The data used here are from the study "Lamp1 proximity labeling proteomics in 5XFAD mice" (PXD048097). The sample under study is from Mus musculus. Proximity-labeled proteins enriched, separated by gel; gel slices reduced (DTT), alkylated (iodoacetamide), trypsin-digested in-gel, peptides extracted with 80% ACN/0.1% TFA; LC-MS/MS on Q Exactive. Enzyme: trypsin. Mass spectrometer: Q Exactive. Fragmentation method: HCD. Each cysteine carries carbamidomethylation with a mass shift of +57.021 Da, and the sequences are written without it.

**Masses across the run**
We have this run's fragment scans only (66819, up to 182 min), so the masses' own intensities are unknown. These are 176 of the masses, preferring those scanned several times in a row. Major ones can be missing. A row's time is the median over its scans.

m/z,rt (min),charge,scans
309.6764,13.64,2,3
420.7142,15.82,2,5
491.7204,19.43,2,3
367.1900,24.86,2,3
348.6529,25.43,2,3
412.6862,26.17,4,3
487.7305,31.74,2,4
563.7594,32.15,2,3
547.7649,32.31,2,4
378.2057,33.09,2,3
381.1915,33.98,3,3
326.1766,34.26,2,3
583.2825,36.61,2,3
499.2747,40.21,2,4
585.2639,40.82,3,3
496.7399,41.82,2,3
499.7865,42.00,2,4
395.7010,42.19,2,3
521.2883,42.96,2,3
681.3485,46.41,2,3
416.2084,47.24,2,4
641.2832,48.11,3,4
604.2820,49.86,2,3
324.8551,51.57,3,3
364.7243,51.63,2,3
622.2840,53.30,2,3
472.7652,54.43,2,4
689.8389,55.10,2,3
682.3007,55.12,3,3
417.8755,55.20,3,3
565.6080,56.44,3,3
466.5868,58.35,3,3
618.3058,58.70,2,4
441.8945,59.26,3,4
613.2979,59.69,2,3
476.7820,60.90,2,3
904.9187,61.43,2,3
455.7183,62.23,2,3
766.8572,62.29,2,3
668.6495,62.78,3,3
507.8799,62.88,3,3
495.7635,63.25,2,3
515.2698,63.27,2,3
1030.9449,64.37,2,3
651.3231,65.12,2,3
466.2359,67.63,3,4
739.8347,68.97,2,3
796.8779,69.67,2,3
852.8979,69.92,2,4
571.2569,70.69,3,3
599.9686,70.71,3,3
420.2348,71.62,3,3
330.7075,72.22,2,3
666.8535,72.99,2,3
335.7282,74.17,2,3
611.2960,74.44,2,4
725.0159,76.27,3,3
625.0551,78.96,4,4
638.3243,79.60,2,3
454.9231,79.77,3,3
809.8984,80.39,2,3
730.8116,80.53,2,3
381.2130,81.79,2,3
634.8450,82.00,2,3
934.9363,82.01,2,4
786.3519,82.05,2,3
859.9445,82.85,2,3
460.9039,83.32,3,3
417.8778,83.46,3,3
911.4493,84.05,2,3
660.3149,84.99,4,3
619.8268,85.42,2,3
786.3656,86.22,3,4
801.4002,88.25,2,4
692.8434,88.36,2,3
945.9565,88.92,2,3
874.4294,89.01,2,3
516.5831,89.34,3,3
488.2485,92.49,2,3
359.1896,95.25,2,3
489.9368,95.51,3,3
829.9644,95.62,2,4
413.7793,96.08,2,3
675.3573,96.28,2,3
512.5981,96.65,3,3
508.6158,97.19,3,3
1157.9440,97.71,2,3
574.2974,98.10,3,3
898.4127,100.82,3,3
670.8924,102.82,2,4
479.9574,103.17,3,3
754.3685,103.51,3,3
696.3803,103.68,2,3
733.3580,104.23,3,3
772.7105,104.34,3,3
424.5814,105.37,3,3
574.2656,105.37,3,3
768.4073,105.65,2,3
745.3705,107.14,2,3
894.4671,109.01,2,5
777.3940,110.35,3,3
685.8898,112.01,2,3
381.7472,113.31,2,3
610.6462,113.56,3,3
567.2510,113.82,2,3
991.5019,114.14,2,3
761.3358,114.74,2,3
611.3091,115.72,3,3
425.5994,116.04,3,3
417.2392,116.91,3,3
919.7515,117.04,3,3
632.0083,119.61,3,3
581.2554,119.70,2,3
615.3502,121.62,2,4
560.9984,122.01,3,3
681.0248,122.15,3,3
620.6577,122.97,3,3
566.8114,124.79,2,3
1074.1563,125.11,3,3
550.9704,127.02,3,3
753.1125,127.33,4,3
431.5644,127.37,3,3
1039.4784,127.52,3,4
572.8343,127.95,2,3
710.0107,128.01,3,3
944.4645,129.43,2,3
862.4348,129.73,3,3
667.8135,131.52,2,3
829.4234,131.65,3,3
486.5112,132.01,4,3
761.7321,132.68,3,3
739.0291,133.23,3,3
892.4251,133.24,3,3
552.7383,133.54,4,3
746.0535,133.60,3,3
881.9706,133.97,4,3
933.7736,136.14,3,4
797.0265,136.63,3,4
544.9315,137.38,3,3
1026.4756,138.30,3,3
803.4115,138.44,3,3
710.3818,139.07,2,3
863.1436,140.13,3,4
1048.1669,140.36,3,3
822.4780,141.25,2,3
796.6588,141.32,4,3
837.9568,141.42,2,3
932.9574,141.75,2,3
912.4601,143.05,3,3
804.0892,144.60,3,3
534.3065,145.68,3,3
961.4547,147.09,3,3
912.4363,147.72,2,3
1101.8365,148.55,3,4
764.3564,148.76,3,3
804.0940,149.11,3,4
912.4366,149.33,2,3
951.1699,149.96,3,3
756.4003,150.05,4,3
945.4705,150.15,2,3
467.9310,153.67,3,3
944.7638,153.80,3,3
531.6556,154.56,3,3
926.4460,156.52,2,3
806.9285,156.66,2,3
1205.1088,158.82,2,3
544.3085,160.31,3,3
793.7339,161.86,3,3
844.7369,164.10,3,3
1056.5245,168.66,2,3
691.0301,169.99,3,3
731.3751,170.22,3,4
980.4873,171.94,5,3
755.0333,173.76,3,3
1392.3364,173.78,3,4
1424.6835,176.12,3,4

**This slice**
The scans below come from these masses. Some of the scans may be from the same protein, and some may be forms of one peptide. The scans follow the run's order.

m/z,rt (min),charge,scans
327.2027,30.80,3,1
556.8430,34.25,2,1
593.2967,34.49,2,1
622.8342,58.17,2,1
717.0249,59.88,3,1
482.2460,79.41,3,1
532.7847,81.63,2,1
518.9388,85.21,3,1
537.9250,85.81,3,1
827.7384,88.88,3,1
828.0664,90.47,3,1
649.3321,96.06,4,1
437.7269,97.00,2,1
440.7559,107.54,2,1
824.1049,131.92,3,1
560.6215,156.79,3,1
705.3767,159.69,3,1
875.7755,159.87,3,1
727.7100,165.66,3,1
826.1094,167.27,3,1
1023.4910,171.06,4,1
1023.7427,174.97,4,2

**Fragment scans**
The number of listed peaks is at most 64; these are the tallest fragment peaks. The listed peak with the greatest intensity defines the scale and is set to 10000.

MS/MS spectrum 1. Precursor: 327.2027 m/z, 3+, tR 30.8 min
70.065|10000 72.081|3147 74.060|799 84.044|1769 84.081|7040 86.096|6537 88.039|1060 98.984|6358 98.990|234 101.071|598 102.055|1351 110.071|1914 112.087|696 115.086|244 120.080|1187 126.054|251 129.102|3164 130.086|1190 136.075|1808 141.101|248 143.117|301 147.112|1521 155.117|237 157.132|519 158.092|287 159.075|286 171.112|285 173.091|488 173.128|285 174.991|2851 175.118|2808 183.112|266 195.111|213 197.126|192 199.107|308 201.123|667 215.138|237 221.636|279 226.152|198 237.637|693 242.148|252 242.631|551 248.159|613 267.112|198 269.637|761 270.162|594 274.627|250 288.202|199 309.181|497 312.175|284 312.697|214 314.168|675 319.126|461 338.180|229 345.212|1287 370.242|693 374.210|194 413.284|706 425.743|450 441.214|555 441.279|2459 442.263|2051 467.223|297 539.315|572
Peaks accounted for:
mz,ion
147.11,y1+
74.06,y1++
248.16,y2+
345.21,y3+
442.26,y4+
221.64,y4++
539.32,y5+
270.16,y5++
370.24,b4+
441.28,b5+
129.10,y1-H2O+
130.09,y1-NH3+
141.10,b3-H2O++
413.28,a5+
242.15,int LGA
70.07,imm. P
84.08,imm. K-NH3
86.10,imm. L/I
Peptide: KLGAAPPPTK
Reliability: 99%
From: Vacuolar protein sorting-associated protein 18 homolog (Vps18, Q8R307)

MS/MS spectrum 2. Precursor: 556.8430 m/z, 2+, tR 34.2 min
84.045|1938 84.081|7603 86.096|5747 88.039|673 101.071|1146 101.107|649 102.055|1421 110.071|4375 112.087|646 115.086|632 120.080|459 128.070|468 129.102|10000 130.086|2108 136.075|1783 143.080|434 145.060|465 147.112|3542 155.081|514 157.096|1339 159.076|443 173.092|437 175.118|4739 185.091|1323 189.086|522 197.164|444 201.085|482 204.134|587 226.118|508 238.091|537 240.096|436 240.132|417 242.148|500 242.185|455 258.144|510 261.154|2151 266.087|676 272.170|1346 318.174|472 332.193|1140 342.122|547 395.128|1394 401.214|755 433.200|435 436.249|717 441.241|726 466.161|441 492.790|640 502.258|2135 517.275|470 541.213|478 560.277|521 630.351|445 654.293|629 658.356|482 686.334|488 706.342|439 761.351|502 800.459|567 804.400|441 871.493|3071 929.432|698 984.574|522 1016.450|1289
Peaks accounted for:
mz,ion
175.12,y1+
502.26,y4+
630.35,y5+
800.46,y7+
871.49,y8+
436.25,y8++
984.57,y9+
492.79,y9++
242.19,b2+
101.11,a1+
242.15,int LAG
84.05,imm. E-H2O
84.08,imm. K-NH3
86.10,imm. L/I
102.06,imm. E
112.09,imm. R-NH3
Peptide: KLAGLKPTER
Reliability: 99%
From: Vacuolar protein sorting-associated protein 18 homolog (Vps18, Q8R307)

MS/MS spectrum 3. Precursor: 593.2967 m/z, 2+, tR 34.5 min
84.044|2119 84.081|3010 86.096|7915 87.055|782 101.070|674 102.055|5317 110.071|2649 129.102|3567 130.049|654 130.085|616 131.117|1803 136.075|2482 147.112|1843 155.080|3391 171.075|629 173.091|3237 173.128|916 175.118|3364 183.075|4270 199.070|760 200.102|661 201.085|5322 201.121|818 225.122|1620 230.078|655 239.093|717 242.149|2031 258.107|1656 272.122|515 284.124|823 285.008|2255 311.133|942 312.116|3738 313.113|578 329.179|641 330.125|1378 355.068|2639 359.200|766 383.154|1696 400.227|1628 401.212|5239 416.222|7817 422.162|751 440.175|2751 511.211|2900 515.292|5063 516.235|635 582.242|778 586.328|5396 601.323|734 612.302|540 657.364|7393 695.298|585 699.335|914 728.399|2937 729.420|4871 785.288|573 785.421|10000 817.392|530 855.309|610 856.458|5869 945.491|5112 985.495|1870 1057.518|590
Peaks accounted for:
mz,ion
175.12,y1+
359.20,y3+
416.22,y4+
515.29,y5+
586.33,y6+
657.36,y7+
728.40,y8+
785.42,y9+
856.46,y10+
985.50,y11+
201.09,b2+
330.13,b3+
183.08,b2-H2O+
312.12,b3-H2O+
383.15,b4-H2O+
440.18,b5-H2O+
511.21,b6-H2O+
582.24,b7-H2O+
102.06,a1+
173.09,a2+
155.08,int GP
200.10,int AGA
242.15,int AAV
258.11,int EAG
272.12,int AEA
84.04,imm. E-H2O
Peptide: EAEAGAAAVGPSR
Reliability: 99%
From: Vacuolar protein sorting-associated protein 18 homolog (Vps18, Q8R307)

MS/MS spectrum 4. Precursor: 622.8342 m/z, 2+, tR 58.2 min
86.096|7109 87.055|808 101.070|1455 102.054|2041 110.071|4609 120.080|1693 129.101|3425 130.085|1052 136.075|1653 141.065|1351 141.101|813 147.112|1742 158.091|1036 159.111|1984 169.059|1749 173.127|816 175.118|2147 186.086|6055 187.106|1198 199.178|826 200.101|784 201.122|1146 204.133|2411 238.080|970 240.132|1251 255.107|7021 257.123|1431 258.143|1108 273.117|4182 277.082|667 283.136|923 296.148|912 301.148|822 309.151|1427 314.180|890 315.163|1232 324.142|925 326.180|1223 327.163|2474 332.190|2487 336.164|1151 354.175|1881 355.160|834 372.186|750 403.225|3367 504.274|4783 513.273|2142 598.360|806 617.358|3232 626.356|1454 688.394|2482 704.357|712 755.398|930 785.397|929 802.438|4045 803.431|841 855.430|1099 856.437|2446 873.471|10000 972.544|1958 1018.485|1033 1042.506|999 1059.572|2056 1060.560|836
Peaks accounted for:
mz,ion
175.12,y1+
873.47,y8+
972.54,y9+
1059.57,y10+
186.09,b3+
273.12,b4+
372.19,b5+
255.11,b4-H2O+
354.18,b5-H2O+
101.07,a2+
158.09,a3+
301.15,int GGSV
86.10,imm. L/I
Peptide: AGGSVVLGQVDSR
Reliability: 90%
From: E3 ubiquitin-protein ligase DTX4 (Dtx4, Q6PDK8)

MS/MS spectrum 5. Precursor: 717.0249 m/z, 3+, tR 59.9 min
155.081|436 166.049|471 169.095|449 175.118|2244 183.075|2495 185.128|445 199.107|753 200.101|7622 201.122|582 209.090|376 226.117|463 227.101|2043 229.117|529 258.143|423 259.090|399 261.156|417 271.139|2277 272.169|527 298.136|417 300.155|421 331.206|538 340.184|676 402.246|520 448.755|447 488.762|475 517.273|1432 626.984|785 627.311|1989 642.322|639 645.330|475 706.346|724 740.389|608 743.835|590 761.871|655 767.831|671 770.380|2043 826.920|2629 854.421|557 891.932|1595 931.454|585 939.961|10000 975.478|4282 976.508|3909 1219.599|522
Peaks accounted for:
mz,ion
175.12,y1+
272.17,y2+
740.39,y8+
448.76,y9++
642.32,y12++
706.35,y13++
770.38,y14++
826.92,y15++
939.96,y17++
975.48,y18++
200.10,b2+
271.14,b3+
761.87,y14-NH3++
931.45,y17-NH3++
183.08,b2-NH3+
155.08,int PG
169.10,int AP
199.11,int PE-CO
209.09,int PE-H2O
226.12,int PGA
227.10,int PE
259.09,int EE
298.14,int APE
340.18,int PEL
Peptide: AQAPELQQEEERPGAVGSPR
Reliability: 90%
From: IQ motif and SEC7 domain-containing protein 3 (Iqsec3, Q3TES0)

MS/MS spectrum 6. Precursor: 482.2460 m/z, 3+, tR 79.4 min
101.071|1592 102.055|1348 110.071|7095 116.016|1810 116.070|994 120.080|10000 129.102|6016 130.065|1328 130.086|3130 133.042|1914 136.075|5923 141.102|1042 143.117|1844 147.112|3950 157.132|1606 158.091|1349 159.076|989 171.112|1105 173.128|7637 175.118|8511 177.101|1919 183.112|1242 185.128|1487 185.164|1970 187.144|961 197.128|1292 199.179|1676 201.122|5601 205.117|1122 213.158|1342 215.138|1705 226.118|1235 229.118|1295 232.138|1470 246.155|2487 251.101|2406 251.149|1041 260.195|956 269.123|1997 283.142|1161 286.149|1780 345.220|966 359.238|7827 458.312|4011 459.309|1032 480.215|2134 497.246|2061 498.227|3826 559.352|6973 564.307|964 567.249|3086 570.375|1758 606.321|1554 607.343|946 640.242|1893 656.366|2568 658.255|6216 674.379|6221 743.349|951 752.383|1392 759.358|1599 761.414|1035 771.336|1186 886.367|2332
Peaks accounted for:
mz,ion
175.12,y1+
246.16,y2+
359.24,y3+
559.35,y5+
674.38,y6+
286.15,b2+
498.23,b4+
658.26,b5+
771.34,b6+
886.37,b7+
158.09,y1-NH3+
656.37,y6-H2O+
269.12,b2-NH3+
480.22,b4-H2O+
640.24,b5-H2O+
102.06,a1+
743.35,a6+
133.04,imm. C(cam)
Peptide: ERPDCLDTVLAR
Reliability: 99%
From: Vacuolar protein sorting-associated protein 18 homolog (Vps18, Q8R307)

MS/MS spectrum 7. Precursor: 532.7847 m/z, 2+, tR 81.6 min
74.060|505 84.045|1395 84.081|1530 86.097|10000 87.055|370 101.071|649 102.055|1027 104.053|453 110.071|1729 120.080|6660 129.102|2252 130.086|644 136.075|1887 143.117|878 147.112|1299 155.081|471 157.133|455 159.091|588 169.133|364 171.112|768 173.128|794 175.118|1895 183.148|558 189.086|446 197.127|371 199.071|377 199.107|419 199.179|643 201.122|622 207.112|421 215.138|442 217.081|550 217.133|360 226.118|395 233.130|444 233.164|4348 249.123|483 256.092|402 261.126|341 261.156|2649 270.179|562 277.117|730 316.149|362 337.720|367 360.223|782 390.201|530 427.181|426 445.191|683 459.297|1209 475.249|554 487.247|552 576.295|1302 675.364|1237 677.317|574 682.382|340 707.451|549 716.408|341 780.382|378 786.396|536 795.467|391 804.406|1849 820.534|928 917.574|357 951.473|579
Peaks accounted for:
mz,ion
147.11,y1+
360.22,y3+
475.25,y4+
576.30,y5+
675.36,y6+
951.47,y8+
261.16,b2+
390.20,b3+
804.41,b7+
129.10,y1-H2O+
130.09,y1-NH3+
786.40,b7-H2O+
233.16,a2+
173.13,int VT-CO
189.09,int TD-CO
199.07,int TD-H2O
201.12,int VT
217.08,int TD
249.12,int FE-CO
277.12,int FE
316.15,int VTD
445.19,int EVTD
74.06,imm. T
84.05,imm. E-H2O
84.08,imm. K-NH3
86.10,imm. L/I
87.06,imm. N
102.06,imm. E
120.08,imm. F
Peptide: LFEVTDVNK
Reliability: 99%
From: IQ motif and SEC7 domain-containing protein 3 (Iqsec3, Q3TES0)

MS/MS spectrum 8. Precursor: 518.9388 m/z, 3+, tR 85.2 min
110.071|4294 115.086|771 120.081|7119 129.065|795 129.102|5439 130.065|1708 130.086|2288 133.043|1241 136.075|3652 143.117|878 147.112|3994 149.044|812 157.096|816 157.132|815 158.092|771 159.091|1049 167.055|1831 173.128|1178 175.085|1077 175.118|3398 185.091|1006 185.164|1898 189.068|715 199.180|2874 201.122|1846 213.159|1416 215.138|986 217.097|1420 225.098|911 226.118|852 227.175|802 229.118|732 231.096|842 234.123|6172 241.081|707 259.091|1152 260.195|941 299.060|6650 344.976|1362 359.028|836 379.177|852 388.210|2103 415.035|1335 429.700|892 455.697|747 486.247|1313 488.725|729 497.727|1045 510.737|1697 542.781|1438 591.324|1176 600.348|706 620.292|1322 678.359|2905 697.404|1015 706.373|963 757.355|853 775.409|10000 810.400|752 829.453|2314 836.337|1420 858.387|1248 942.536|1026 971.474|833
Peaks accounted for:
mz,ion
147.11,y1+
620.29,y6+
757.36,y7+
379.18,y7++
858.39,y8+
429.70,y8++
971.47,y9+
486.25,y9++
542.78,y10++
259.09,b2+
697.40,b6+
129.10,y1-H2O+
130.09,y1-NH3+
241.08,b2-H2O+
231.10,a2+
110.07,imm. H
Peptide: EEIVLLTHGDSVDK
Reliability: 99%
From: GMP synthase [glutamine-hydrolyzing] (Gmps, Q3THK7)

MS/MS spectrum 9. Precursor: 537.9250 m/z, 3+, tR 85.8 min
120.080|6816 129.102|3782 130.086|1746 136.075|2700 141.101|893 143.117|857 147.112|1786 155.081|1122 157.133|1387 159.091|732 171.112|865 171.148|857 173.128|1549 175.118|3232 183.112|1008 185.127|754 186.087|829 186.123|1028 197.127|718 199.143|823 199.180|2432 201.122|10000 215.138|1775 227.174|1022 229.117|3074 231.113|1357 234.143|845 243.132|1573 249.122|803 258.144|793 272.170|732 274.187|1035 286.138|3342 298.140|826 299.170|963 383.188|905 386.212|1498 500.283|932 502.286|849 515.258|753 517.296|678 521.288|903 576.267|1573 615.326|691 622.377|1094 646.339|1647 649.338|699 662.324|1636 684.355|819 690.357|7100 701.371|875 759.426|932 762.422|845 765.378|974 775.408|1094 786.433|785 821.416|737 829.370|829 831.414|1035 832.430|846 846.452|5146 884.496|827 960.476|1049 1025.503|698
Peaks accounted for:
mz,ion
147.11,y1+
234.14,y2+
521.29,y5+
684.36,y6+
821.42,y7+
576.27,y10++
662.32,b6+
129.10,y1-H2O+
130.09,y1-NH3+
249.12,a2+
120.08,imm. F
136.08,imm. Y
Peptide: EFALSNEHYSLSSK
Reliability: 99%
From: Leucine zipper protein 1 (Luzp1, Q8R4U7)

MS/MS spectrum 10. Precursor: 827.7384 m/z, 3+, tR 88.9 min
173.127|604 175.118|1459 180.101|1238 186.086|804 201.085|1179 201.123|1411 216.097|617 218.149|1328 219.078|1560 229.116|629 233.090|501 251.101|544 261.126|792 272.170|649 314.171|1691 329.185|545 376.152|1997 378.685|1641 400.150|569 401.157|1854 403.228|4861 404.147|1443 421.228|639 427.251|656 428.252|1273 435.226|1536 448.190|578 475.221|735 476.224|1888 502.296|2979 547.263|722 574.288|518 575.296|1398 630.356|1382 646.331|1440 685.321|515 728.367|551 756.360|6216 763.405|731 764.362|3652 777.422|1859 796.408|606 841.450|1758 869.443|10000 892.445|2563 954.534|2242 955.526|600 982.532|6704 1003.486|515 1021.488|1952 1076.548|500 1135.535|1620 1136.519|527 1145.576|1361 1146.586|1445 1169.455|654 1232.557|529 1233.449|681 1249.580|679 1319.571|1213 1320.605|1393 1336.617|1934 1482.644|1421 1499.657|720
Peaks accounted for:
mz,ion
218.15,y2+
403.23,y4+
502.30,y5+
630.36,y6+
777.42,y7+
892.45,y8+
1021.49,y9+
1135.54,y10+
1249.58,y11+
1336.62,y12+
1499.66,y13+
685.32,b6+
756.36,b7+
378.69,b7++
869.44,b8+
435.23,b8++
982.53,b9+
1145.58,b10+
201.12,y2-NH3+
329.19,y3-NH3+
1003.49,y9-H2O+
1232.56,y11-NH3+
1319.57,y12-NH3+
1482.64,y13-NH3+
728.37,a7+
841.45,a8+
954.53,a9+
186.09,int NA
233.09,int YS-H2O
251.10,int YS
1146.59,b10+ iso1
Peptide: TSRPENAIIYSNNEDFQVGQAK
Reliability: 99%
From: Transketolase (Tkt, P40142)

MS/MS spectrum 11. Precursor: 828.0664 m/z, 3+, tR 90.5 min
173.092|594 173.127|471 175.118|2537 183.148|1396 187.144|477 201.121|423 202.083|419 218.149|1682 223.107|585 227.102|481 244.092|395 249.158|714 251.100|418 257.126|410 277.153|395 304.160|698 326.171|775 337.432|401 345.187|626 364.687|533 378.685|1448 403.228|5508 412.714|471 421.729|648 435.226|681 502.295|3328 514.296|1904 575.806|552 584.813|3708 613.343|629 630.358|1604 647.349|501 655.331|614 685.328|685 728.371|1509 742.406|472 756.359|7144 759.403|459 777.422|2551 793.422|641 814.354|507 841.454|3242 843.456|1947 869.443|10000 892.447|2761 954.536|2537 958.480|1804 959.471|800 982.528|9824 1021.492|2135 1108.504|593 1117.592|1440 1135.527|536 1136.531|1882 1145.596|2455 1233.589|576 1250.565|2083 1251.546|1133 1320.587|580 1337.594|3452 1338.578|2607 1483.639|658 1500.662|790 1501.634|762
Relative to scan 10, the neutral mass is about 0.98 Da heavier. Recurring here: scan 10's b10+, y2+, y4+, y5+, y6+, y7+, y8+ and y9+. Moved by the same mass: scan 10's y10+ to 1136.53, y11+ to 1250.57, y12+ to 1337.59, y13+ to 1500.66.
Peaks accounted for:
mz,ion
218.15,y2+
403.23,y4+
502.30,y5+
630.36,y6+
777.42,y7+
892.45,y8+
1021.49,y9+
1136.53,y10+
1250.57,y11+
1337.59,y12+
1500.66,y13+
345.19,b3+
685.33,b6+
756.36,b7+
378.69,b7++
869.44,b8+
435.23,b8++
982.53,b9+
1145.60,b10+
201.12,y2-NH3+
1320.59,y12-NH3+
1483.64,y13-NH3+
728.37,a7+
841.45,a8+
954.54,a9+
1117.59,a10+
202.08,int SN
223.11,int YS-CO
227.10,int PE
244.09,int EN
249.16,int IY-CO
251.10,int YS
277.15,int IY
Peptide: TSRPENAIIYSNN[Deamidated]EDFQVGQAK
Reliability: 60%
Also possible: TSRPENAIIYSN[Deamidated]NEDFQVGQAK (confidence 40%)
Too few site-determining ions to place the modification firmly.
From: Transketolase (Tkt, P40142)

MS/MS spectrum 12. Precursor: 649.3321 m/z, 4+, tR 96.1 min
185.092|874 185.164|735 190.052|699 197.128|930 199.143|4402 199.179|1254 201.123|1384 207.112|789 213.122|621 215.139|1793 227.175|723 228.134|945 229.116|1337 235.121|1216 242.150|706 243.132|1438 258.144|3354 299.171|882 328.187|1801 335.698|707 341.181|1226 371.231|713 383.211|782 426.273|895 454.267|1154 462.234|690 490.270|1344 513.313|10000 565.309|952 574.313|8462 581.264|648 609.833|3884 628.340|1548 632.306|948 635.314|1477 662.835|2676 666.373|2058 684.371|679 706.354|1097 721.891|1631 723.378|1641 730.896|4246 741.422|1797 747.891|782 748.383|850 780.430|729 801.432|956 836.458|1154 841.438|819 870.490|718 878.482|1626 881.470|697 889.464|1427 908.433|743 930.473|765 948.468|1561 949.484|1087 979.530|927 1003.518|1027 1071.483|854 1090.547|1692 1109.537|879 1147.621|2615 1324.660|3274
Peaks accounted for:
mz,ion
299.17,y5++
684.37,y6+
1003.52,y9+
1090.55,y10+
1324.66,y12+
662.84,y12++
747.89,y14++
889.46,y17++
258.14,b3+
371.23,b4+
383.21,y7-H2O++
Peptide: SAVLQTGCPSVGIPHSGYVSAHLEK
Reliability: 90%
From: Vacuolar protein sorting-associated protein 18 homolog (Vps18, Q8R307)

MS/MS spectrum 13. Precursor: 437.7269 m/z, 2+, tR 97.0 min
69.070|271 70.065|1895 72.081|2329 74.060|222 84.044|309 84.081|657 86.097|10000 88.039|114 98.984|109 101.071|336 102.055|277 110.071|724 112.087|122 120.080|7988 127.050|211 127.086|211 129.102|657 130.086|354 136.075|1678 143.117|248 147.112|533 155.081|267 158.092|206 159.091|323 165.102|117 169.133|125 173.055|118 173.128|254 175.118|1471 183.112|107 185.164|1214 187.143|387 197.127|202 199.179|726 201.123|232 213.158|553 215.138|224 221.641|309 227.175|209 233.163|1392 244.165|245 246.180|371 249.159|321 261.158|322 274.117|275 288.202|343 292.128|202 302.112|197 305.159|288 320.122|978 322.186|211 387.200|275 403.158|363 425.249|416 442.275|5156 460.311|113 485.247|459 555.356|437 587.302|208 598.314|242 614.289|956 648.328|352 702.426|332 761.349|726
Peaks accounted for: nothing assigned
Peptide: no reliable match

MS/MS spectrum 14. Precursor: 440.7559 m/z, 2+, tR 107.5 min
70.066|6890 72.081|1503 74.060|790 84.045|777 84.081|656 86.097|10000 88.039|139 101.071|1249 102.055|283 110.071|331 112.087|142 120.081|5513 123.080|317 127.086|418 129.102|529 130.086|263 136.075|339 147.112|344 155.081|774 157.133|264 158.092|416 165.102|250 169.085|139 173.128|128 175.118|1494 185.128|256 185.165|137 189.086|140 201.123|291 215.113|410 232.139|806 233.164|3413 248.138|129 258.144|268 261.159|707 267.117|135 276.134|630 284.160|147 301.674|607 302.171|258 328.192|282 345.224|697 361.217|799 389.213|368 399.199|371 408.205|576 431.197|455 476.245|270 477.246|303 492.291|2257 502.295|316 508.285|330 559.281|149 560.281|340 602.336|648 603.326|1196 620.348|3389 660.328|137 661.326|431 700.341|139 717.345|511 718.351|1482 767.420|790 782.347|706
Peaks accounted for:
mz,ion
175.12,y1+
232.14,y2+
345.22,y3+
492.29,y4+
620.35,y5+
767.42,y6+
261.16,b2+
389.21,b3+
158.09,y1-NH3+
215.11,y2-NH3+
603.33,y5-NH3+
233.16,a2+
248.14,int FQ-CO
276.13,int FQ
84.05,imm. Q-NH3
86.10,imm. L/I
101.07,imm. Q
112.09,imm. R-NH3
120.08,imm. F
Peptide: LFQFIGR
Reliability: 99%
From: Vacuolar protein sorting-associated protein 18 homolog (Vps18, Q8R307)

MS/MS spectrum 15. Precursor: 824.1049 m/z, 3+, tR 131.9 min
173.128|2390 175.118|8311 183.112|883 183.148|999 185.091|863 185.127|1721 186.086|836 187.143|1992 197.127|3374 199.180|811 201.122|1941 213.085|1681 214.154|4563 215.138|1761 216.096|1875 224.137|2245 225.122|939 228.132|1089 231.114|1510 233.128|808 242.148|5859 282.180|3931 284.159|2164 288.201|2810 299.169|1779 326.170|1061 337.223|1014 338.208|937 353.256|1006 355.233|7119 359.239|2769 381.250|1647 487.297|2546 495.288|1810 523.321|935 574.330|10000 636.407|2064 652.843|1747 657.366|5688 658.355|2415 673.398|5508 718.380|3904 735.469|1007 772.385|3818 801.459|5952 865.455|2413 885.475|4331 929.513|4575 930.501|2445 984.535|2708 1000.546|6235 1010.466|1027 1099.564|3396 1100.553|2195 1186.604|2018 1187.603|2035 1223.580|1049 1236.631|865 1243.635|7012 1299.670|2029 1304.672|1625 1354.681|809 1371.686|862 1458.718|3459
Peaks accounted for:
mz,ion
175.12,y1+
288.20,y2+
359.24,y3+
487.30,y4+
574.33,y5+
673.40,y6+
801.46,y7+
929.51,y8+
1000.55,y9+
1186.60,y11+
1243.64,y12+
1371.69,y13+
1458.72,y14+
242.15,b2+
355.23,b3+
523.32,b5+
636.41,b6+
735.47,b7+
1354.68,y13-NH3+
224.14,b2-H2O+
225.12,b2-NH3+
337.22,b3-H2O+
338.21,b3-NH3+
214.15,a2+
185.13,int AL
186.09,int QG
216.10,int SQ
228.13,int QV
282.18,int IPA
381.25,int PALV
495.29,int PALVN
658.36,int PALVNY
1187.60,y11+ iso1
Peptide: QLIPALVNYSQGGEAQQVSQAIR
Reliability: 99%
From: Vacuolar protein sorting-associated protein 18 homolog (Vps18, Q8R307)

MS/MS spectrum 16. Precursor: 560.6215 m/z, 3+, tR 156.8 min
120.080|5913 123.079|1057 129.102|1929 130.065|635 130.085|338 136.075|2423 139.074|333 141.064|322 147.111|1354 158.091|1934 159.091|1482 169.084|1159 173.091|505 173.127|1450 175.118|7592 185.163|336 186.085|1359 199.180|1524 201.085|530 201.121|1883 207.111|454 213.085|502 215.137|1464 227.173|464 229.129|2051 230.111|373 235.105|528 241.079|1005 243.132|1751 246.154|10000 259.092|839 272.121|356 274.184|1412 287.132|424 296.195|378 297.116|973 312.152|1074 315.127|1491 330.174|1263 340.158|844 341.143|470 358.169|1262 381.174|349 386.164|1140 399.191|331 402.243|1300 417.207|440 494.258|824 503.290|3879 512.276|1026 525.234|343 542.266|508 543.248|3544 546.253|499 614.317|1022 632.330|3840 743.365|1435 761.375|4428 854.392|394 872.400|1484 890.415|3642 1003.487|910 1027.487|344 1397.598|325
Peaks accounted for:
mz,ion
175.12,y1+
274.18,y2+
402.24,y3+
503.29,y4+
632.33,y5+
761.38,y6+
890.42,y7+
1003.49,y8+
235.11,b2+
158.09,y1-NH3+
614.32,y5-H2O+
743.37,y6-H2O+
872.40,y7-H2O+
330.17,b3-H2O+
546.25,b5-H2O+
207.11,a2+
173.13,int SI-CO
199.18,int LL-CO
201.12,int SI
215.14,int IE-CO
227.17,int LL
230.11,int TQ
241.08,int EE-H2O
243.13,int IE
259.09,int EE
120.08,imm. F
Peptide: FSIESLLEEETQVR
Reliability: 99%
From: Sorbin and SH3 domain-containing protein 2 (Sorbs2, Q3UTJ2)

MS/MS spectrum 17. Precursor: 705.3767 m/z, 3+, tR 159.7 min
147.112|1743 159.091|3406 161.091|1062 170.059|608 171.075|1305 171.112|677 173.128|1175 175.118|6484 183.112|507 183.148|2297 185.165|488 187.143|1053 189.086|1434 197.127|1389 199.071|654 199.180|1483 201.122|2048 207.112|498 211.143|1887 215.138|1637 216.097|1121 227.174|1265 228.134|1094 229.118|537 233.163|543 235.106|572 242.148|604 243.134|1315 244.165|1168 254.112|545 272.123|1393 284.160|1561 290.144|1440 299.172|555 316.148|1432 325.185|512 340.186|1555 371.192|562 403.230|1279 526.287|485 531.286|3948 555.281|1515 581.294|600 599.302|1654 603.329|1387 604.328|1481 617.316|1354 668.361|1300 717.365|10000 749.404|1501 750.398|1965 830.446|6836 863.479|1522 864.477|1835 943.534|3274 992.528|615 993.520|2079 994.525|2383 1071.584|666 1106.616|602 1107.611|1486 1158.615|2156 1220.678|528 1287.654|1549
Peaks accounted for:
mz,ion
175.12,y1+
290.14,y2+
403.23,y3+
531.29,y4+
717.37,y5+
830.45,y6+
943.53,y7+
1071.58,y8+
1158.62,y9+
1287.65,y10+
749.40,y12++
189.09,b2+
617.32,b6+
171.08,b2-H2O+
272.12,b3-H2O+
371.19,b4-H2O+
599.30,b6-H2O+
161.09,a2+
173.13,int TV-CO
183.11,int TV-H2O
183.15,int LP-CO
199.18,int LL-CO
201.12,int TV
211.14,int LP
215.14,int IE-CO
216.10,int SQ
227.17,int LL
229.12,int DL
242.15,int QL
243.13,int IE
316.15,int TVD
340.19,int PIE
668.36,int PIESQL
159.09,imm. W
Peptide: TSTVDLPIESQLLWQLDR
Reliability: 99%
From: Heat shock 70 kDa protein 4 (Hspa4, Q571M2)

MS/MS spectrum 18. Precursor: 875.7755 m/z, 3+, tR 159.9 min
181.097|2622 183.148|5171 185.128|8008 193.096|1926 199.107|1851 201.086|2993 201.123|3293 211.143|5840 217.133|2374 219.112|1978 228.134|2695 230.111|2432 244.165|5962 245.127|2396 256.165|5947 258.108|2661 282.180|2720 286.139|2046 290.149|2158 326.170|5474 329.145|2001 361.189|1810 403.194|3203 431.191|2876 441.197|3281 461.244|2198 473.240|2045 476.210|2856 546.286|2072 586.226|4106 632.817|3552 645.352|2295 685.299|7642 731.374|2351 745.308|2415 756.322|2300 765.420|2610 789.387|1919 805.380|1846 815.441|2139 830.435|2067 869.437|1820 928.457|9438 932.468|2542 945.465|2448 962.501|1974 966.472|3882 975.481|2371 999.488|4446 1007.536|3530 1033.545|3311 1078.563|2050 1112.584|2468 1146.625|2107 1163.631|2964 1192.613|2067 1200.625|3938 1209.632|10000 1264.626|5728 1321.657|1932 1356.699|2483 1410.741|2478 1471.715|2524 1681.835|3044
Peaks accounted for:
mz,ion
546.29,y5+
645.35,y6+
1264.63,y11+
632.82,y11++
201.12,b2+
1200.63,y11-CH4SO+
Peptide: SITDNISYGLPTVPFEM[Oxidation]VVEAAQK
Reliability: 60%
Also possible: anything else (confidence 40%)
From: ABC-type oligopeptide transporter ABCB9 (Abcb9, Q9JJ59), if the peptide is right

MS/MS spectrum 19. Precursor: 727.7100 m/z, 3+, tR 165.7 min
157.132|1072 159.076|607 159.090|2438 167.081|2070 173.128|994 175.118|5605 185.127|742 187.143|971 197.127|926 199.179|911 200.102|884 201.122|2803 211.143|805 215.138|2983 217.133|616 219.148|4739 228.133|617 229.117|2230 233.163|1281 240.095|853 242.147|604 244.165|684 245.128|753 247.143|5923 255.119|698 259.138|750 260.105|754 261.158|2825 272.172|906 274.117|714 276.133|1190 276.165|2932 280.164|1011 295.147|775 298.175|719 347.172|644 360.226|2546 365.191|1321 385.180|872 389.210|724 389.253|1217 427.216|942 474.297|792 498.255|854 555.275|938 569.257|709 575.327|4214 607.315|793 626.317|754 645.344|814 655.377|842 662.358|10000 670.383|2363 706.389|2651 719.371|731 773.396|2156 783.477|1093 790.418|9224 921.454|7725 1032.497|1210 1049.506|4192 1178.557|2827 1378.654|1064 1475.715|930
Peaks accounted for:
mz,ion
175.12,y1+
276.17,y2+
389.25,y3+
575.33,y4+
662.36,y5+
790.42,y6+
921.45,y7+
1049.51,y8+
1178.56,y9+
1475.72,y12+
247.14,b2+
360.23,b3+
706.39,b6+
259.14,y2-NH3+
773.40,y6-NH3+
219.15,a2+
173.13,int SL-CO
187.14,int IT-CO
197.13,int IT-H2O
200.10,int QA
201.12,int SL
215.14,int IT
233.16,int FL-CO
260.11,int QM
261.16,int FL
274.12,int SW
276.13,int FQ
280.16,int PSL-H2O
298.18,int PSL
347.17,int FQA
427.22,int PSLE
555.28,int PSLEQ
159.09,imm. W
Peptide: VFLFQAPSLEQMQSWITR
Reliability: 99%
From: PH and SEC7 domain-containing protein 1 (Psd, Q5DTT2)

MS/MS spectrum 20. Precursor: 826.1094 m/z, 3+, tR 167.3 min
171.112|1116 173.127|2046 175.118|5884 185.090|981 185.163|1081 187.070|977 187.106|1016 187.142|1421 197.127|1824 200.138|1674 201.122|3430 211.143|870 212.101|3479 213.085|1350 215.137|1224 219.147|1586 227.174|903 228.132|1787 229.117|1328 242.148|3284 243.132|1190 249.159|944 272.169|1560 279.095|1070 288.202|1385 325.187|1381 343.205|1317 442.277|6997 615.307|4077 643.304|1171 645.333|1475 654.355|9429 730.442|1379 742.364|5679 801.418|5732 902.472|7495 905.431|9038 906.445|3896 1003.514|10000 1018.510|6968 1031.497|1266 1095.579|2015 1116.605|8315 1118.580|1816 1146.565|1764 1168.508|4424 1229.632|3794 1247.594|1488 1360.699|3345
Peaks accounted for:
mz,ion
175.12,y1+
272.17,y2+
343.21,y3+
442.28,y4+
654.36,y6+
801.42,y7+
902.47,y8+
1003.51,y9+
1116.61,y10+
643.30,b5+
742.36,b6+
905.43,b7+
1018.51,b8+
1146.57,b9+
1247.59,b10+
1360.70,b11+
1229.63,b10-H2O+
615.31,b10-H2O++
1118.58,a9+
171.11,int VA
185.09,int PD-CO
187.14,int TL-CO
197.13,int TL-H2O
201.12,int DL-CO
213.09,int PD
215.14,int TL
227.17,int LL
229.12,int DL
242.15,int LQ
243.13,int LE
Peptide: ERDLEVYLQTLLTTFPDVAPR
Reliability: 99%
From: Nischarin (Nisch, Q80TM9)

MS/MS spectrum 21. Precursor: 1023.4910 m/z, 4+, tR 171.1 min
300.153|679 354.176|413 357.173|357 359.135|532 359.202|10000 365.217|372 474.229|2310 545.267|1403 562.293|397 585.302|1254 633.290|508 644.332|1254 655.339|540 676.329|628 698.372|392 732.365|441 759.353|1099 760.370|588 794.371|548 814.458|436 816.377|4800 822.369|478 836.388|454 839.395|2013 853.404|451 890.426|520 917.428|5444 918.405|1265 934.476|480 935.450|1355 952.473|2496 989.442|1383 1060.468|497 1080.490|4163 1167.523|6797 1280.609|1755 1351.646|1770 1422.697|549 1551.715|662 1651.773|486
Peaks accounted for: nothing assigned
Peptide: not identified

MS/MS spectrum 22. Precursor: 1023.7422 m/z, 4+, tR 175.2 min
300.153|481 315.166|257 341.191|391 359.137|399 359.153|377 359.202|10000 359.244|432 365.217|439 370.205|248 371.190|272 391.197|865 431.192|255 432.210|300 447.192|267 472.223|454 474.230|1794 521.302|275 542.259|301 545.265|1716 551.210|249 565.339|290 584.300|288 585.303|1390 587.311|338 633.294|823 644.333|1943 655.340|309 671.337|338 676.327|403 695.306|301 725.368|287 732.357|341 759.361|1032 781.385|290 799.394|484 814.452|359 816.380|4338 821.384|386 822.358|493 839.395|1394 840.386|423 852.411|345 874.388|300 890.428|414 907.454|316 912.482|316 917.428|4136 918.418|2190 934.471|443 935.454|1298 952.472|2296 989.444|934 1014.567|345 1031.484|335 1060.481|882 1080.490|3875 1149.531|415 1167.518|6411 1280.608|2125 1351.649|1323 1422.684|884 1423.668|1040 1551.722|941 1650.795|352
Peaks accounted for: nothing assigned
Peptide: no confident match

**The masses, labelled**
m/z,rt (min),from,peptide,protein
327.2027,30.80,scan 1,KLGAAPPPTK,Vps18
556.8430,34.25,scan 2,KLAGLKPTER,Vps18
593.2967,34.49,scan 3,EAEAGAAAVGPSR,Vps18
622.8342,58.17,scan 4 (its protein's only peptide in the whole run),AGGSVVLGQVDSR,Dtx4 (rests on one peptide)
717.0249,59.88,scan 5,AQAPELQQEEERPGAVGSPR,Iqsec3
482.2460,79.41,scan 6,ERPDCLDTVLAR,Vps18
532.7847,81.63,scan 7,LFEVTDVNK,Iqsec3
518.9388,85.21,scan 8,EEIVLLTHGDSVDK,Gmps
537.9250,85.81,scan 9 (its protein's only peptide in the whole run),EFALSNEHYSLSSK,Luzp1 (rests on one peptide)
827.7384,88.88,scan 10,TSRPENAIIYSNNEDFQVGQAK,Tkt
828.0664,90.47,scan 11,TSRPENAIIYSNN[Deamidated]EDFQVGQAK (site uncertain),Tkt
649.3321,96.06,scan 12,SAVLQTGCPSVGIPHSGYVSAHLEK,Vps18
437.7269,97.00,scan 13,unknown,-
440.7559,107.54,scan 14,LFQFIGR,Vps18
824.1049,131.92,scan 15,QLIPALVNYSQGGEAQQVSQAIR,Vps18
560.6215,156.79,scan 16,FSIESLLEEETQVR,Sorbs2
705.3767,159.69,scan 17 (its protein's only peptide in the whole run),TSTVDLPIESQLLWQLDR,Hspa4 (rests on one peptide)
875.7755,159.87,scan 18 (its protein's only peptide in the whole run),SITDNISYGLPTVPFEM[Oxidation]VVEAAQK (uncertain),"Abcb9, if the peptide is right (rests on one peptide)"
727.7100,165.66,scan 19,VFLFQAPSLEQMQSWITR,Psd
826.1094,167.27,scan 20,ERDLEVYLQTLLTTFPDVAPR,Nisch
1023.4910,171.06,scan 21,unknown,-
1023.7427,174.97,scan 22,unknown,-

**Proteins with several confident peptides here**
- Scans 1, 2, 3, 6, 12, 14 and 15: 7 peptides of Vacuolar protein sorting-associated protein 18 homolog (Vps18, Q8R307). These scans cover residues 15-39, 228-234, 417-428, 476-485, 625-647, 901-910 and 917-929 of its 973 residues.
- Scans 5 and 7: 2 peptides of IQ motif and SEC7 domain-containing protein 3 (Iqsec3, Q3TES0). These scans cover residues 239-258 and 880-888 of its 1195 residues.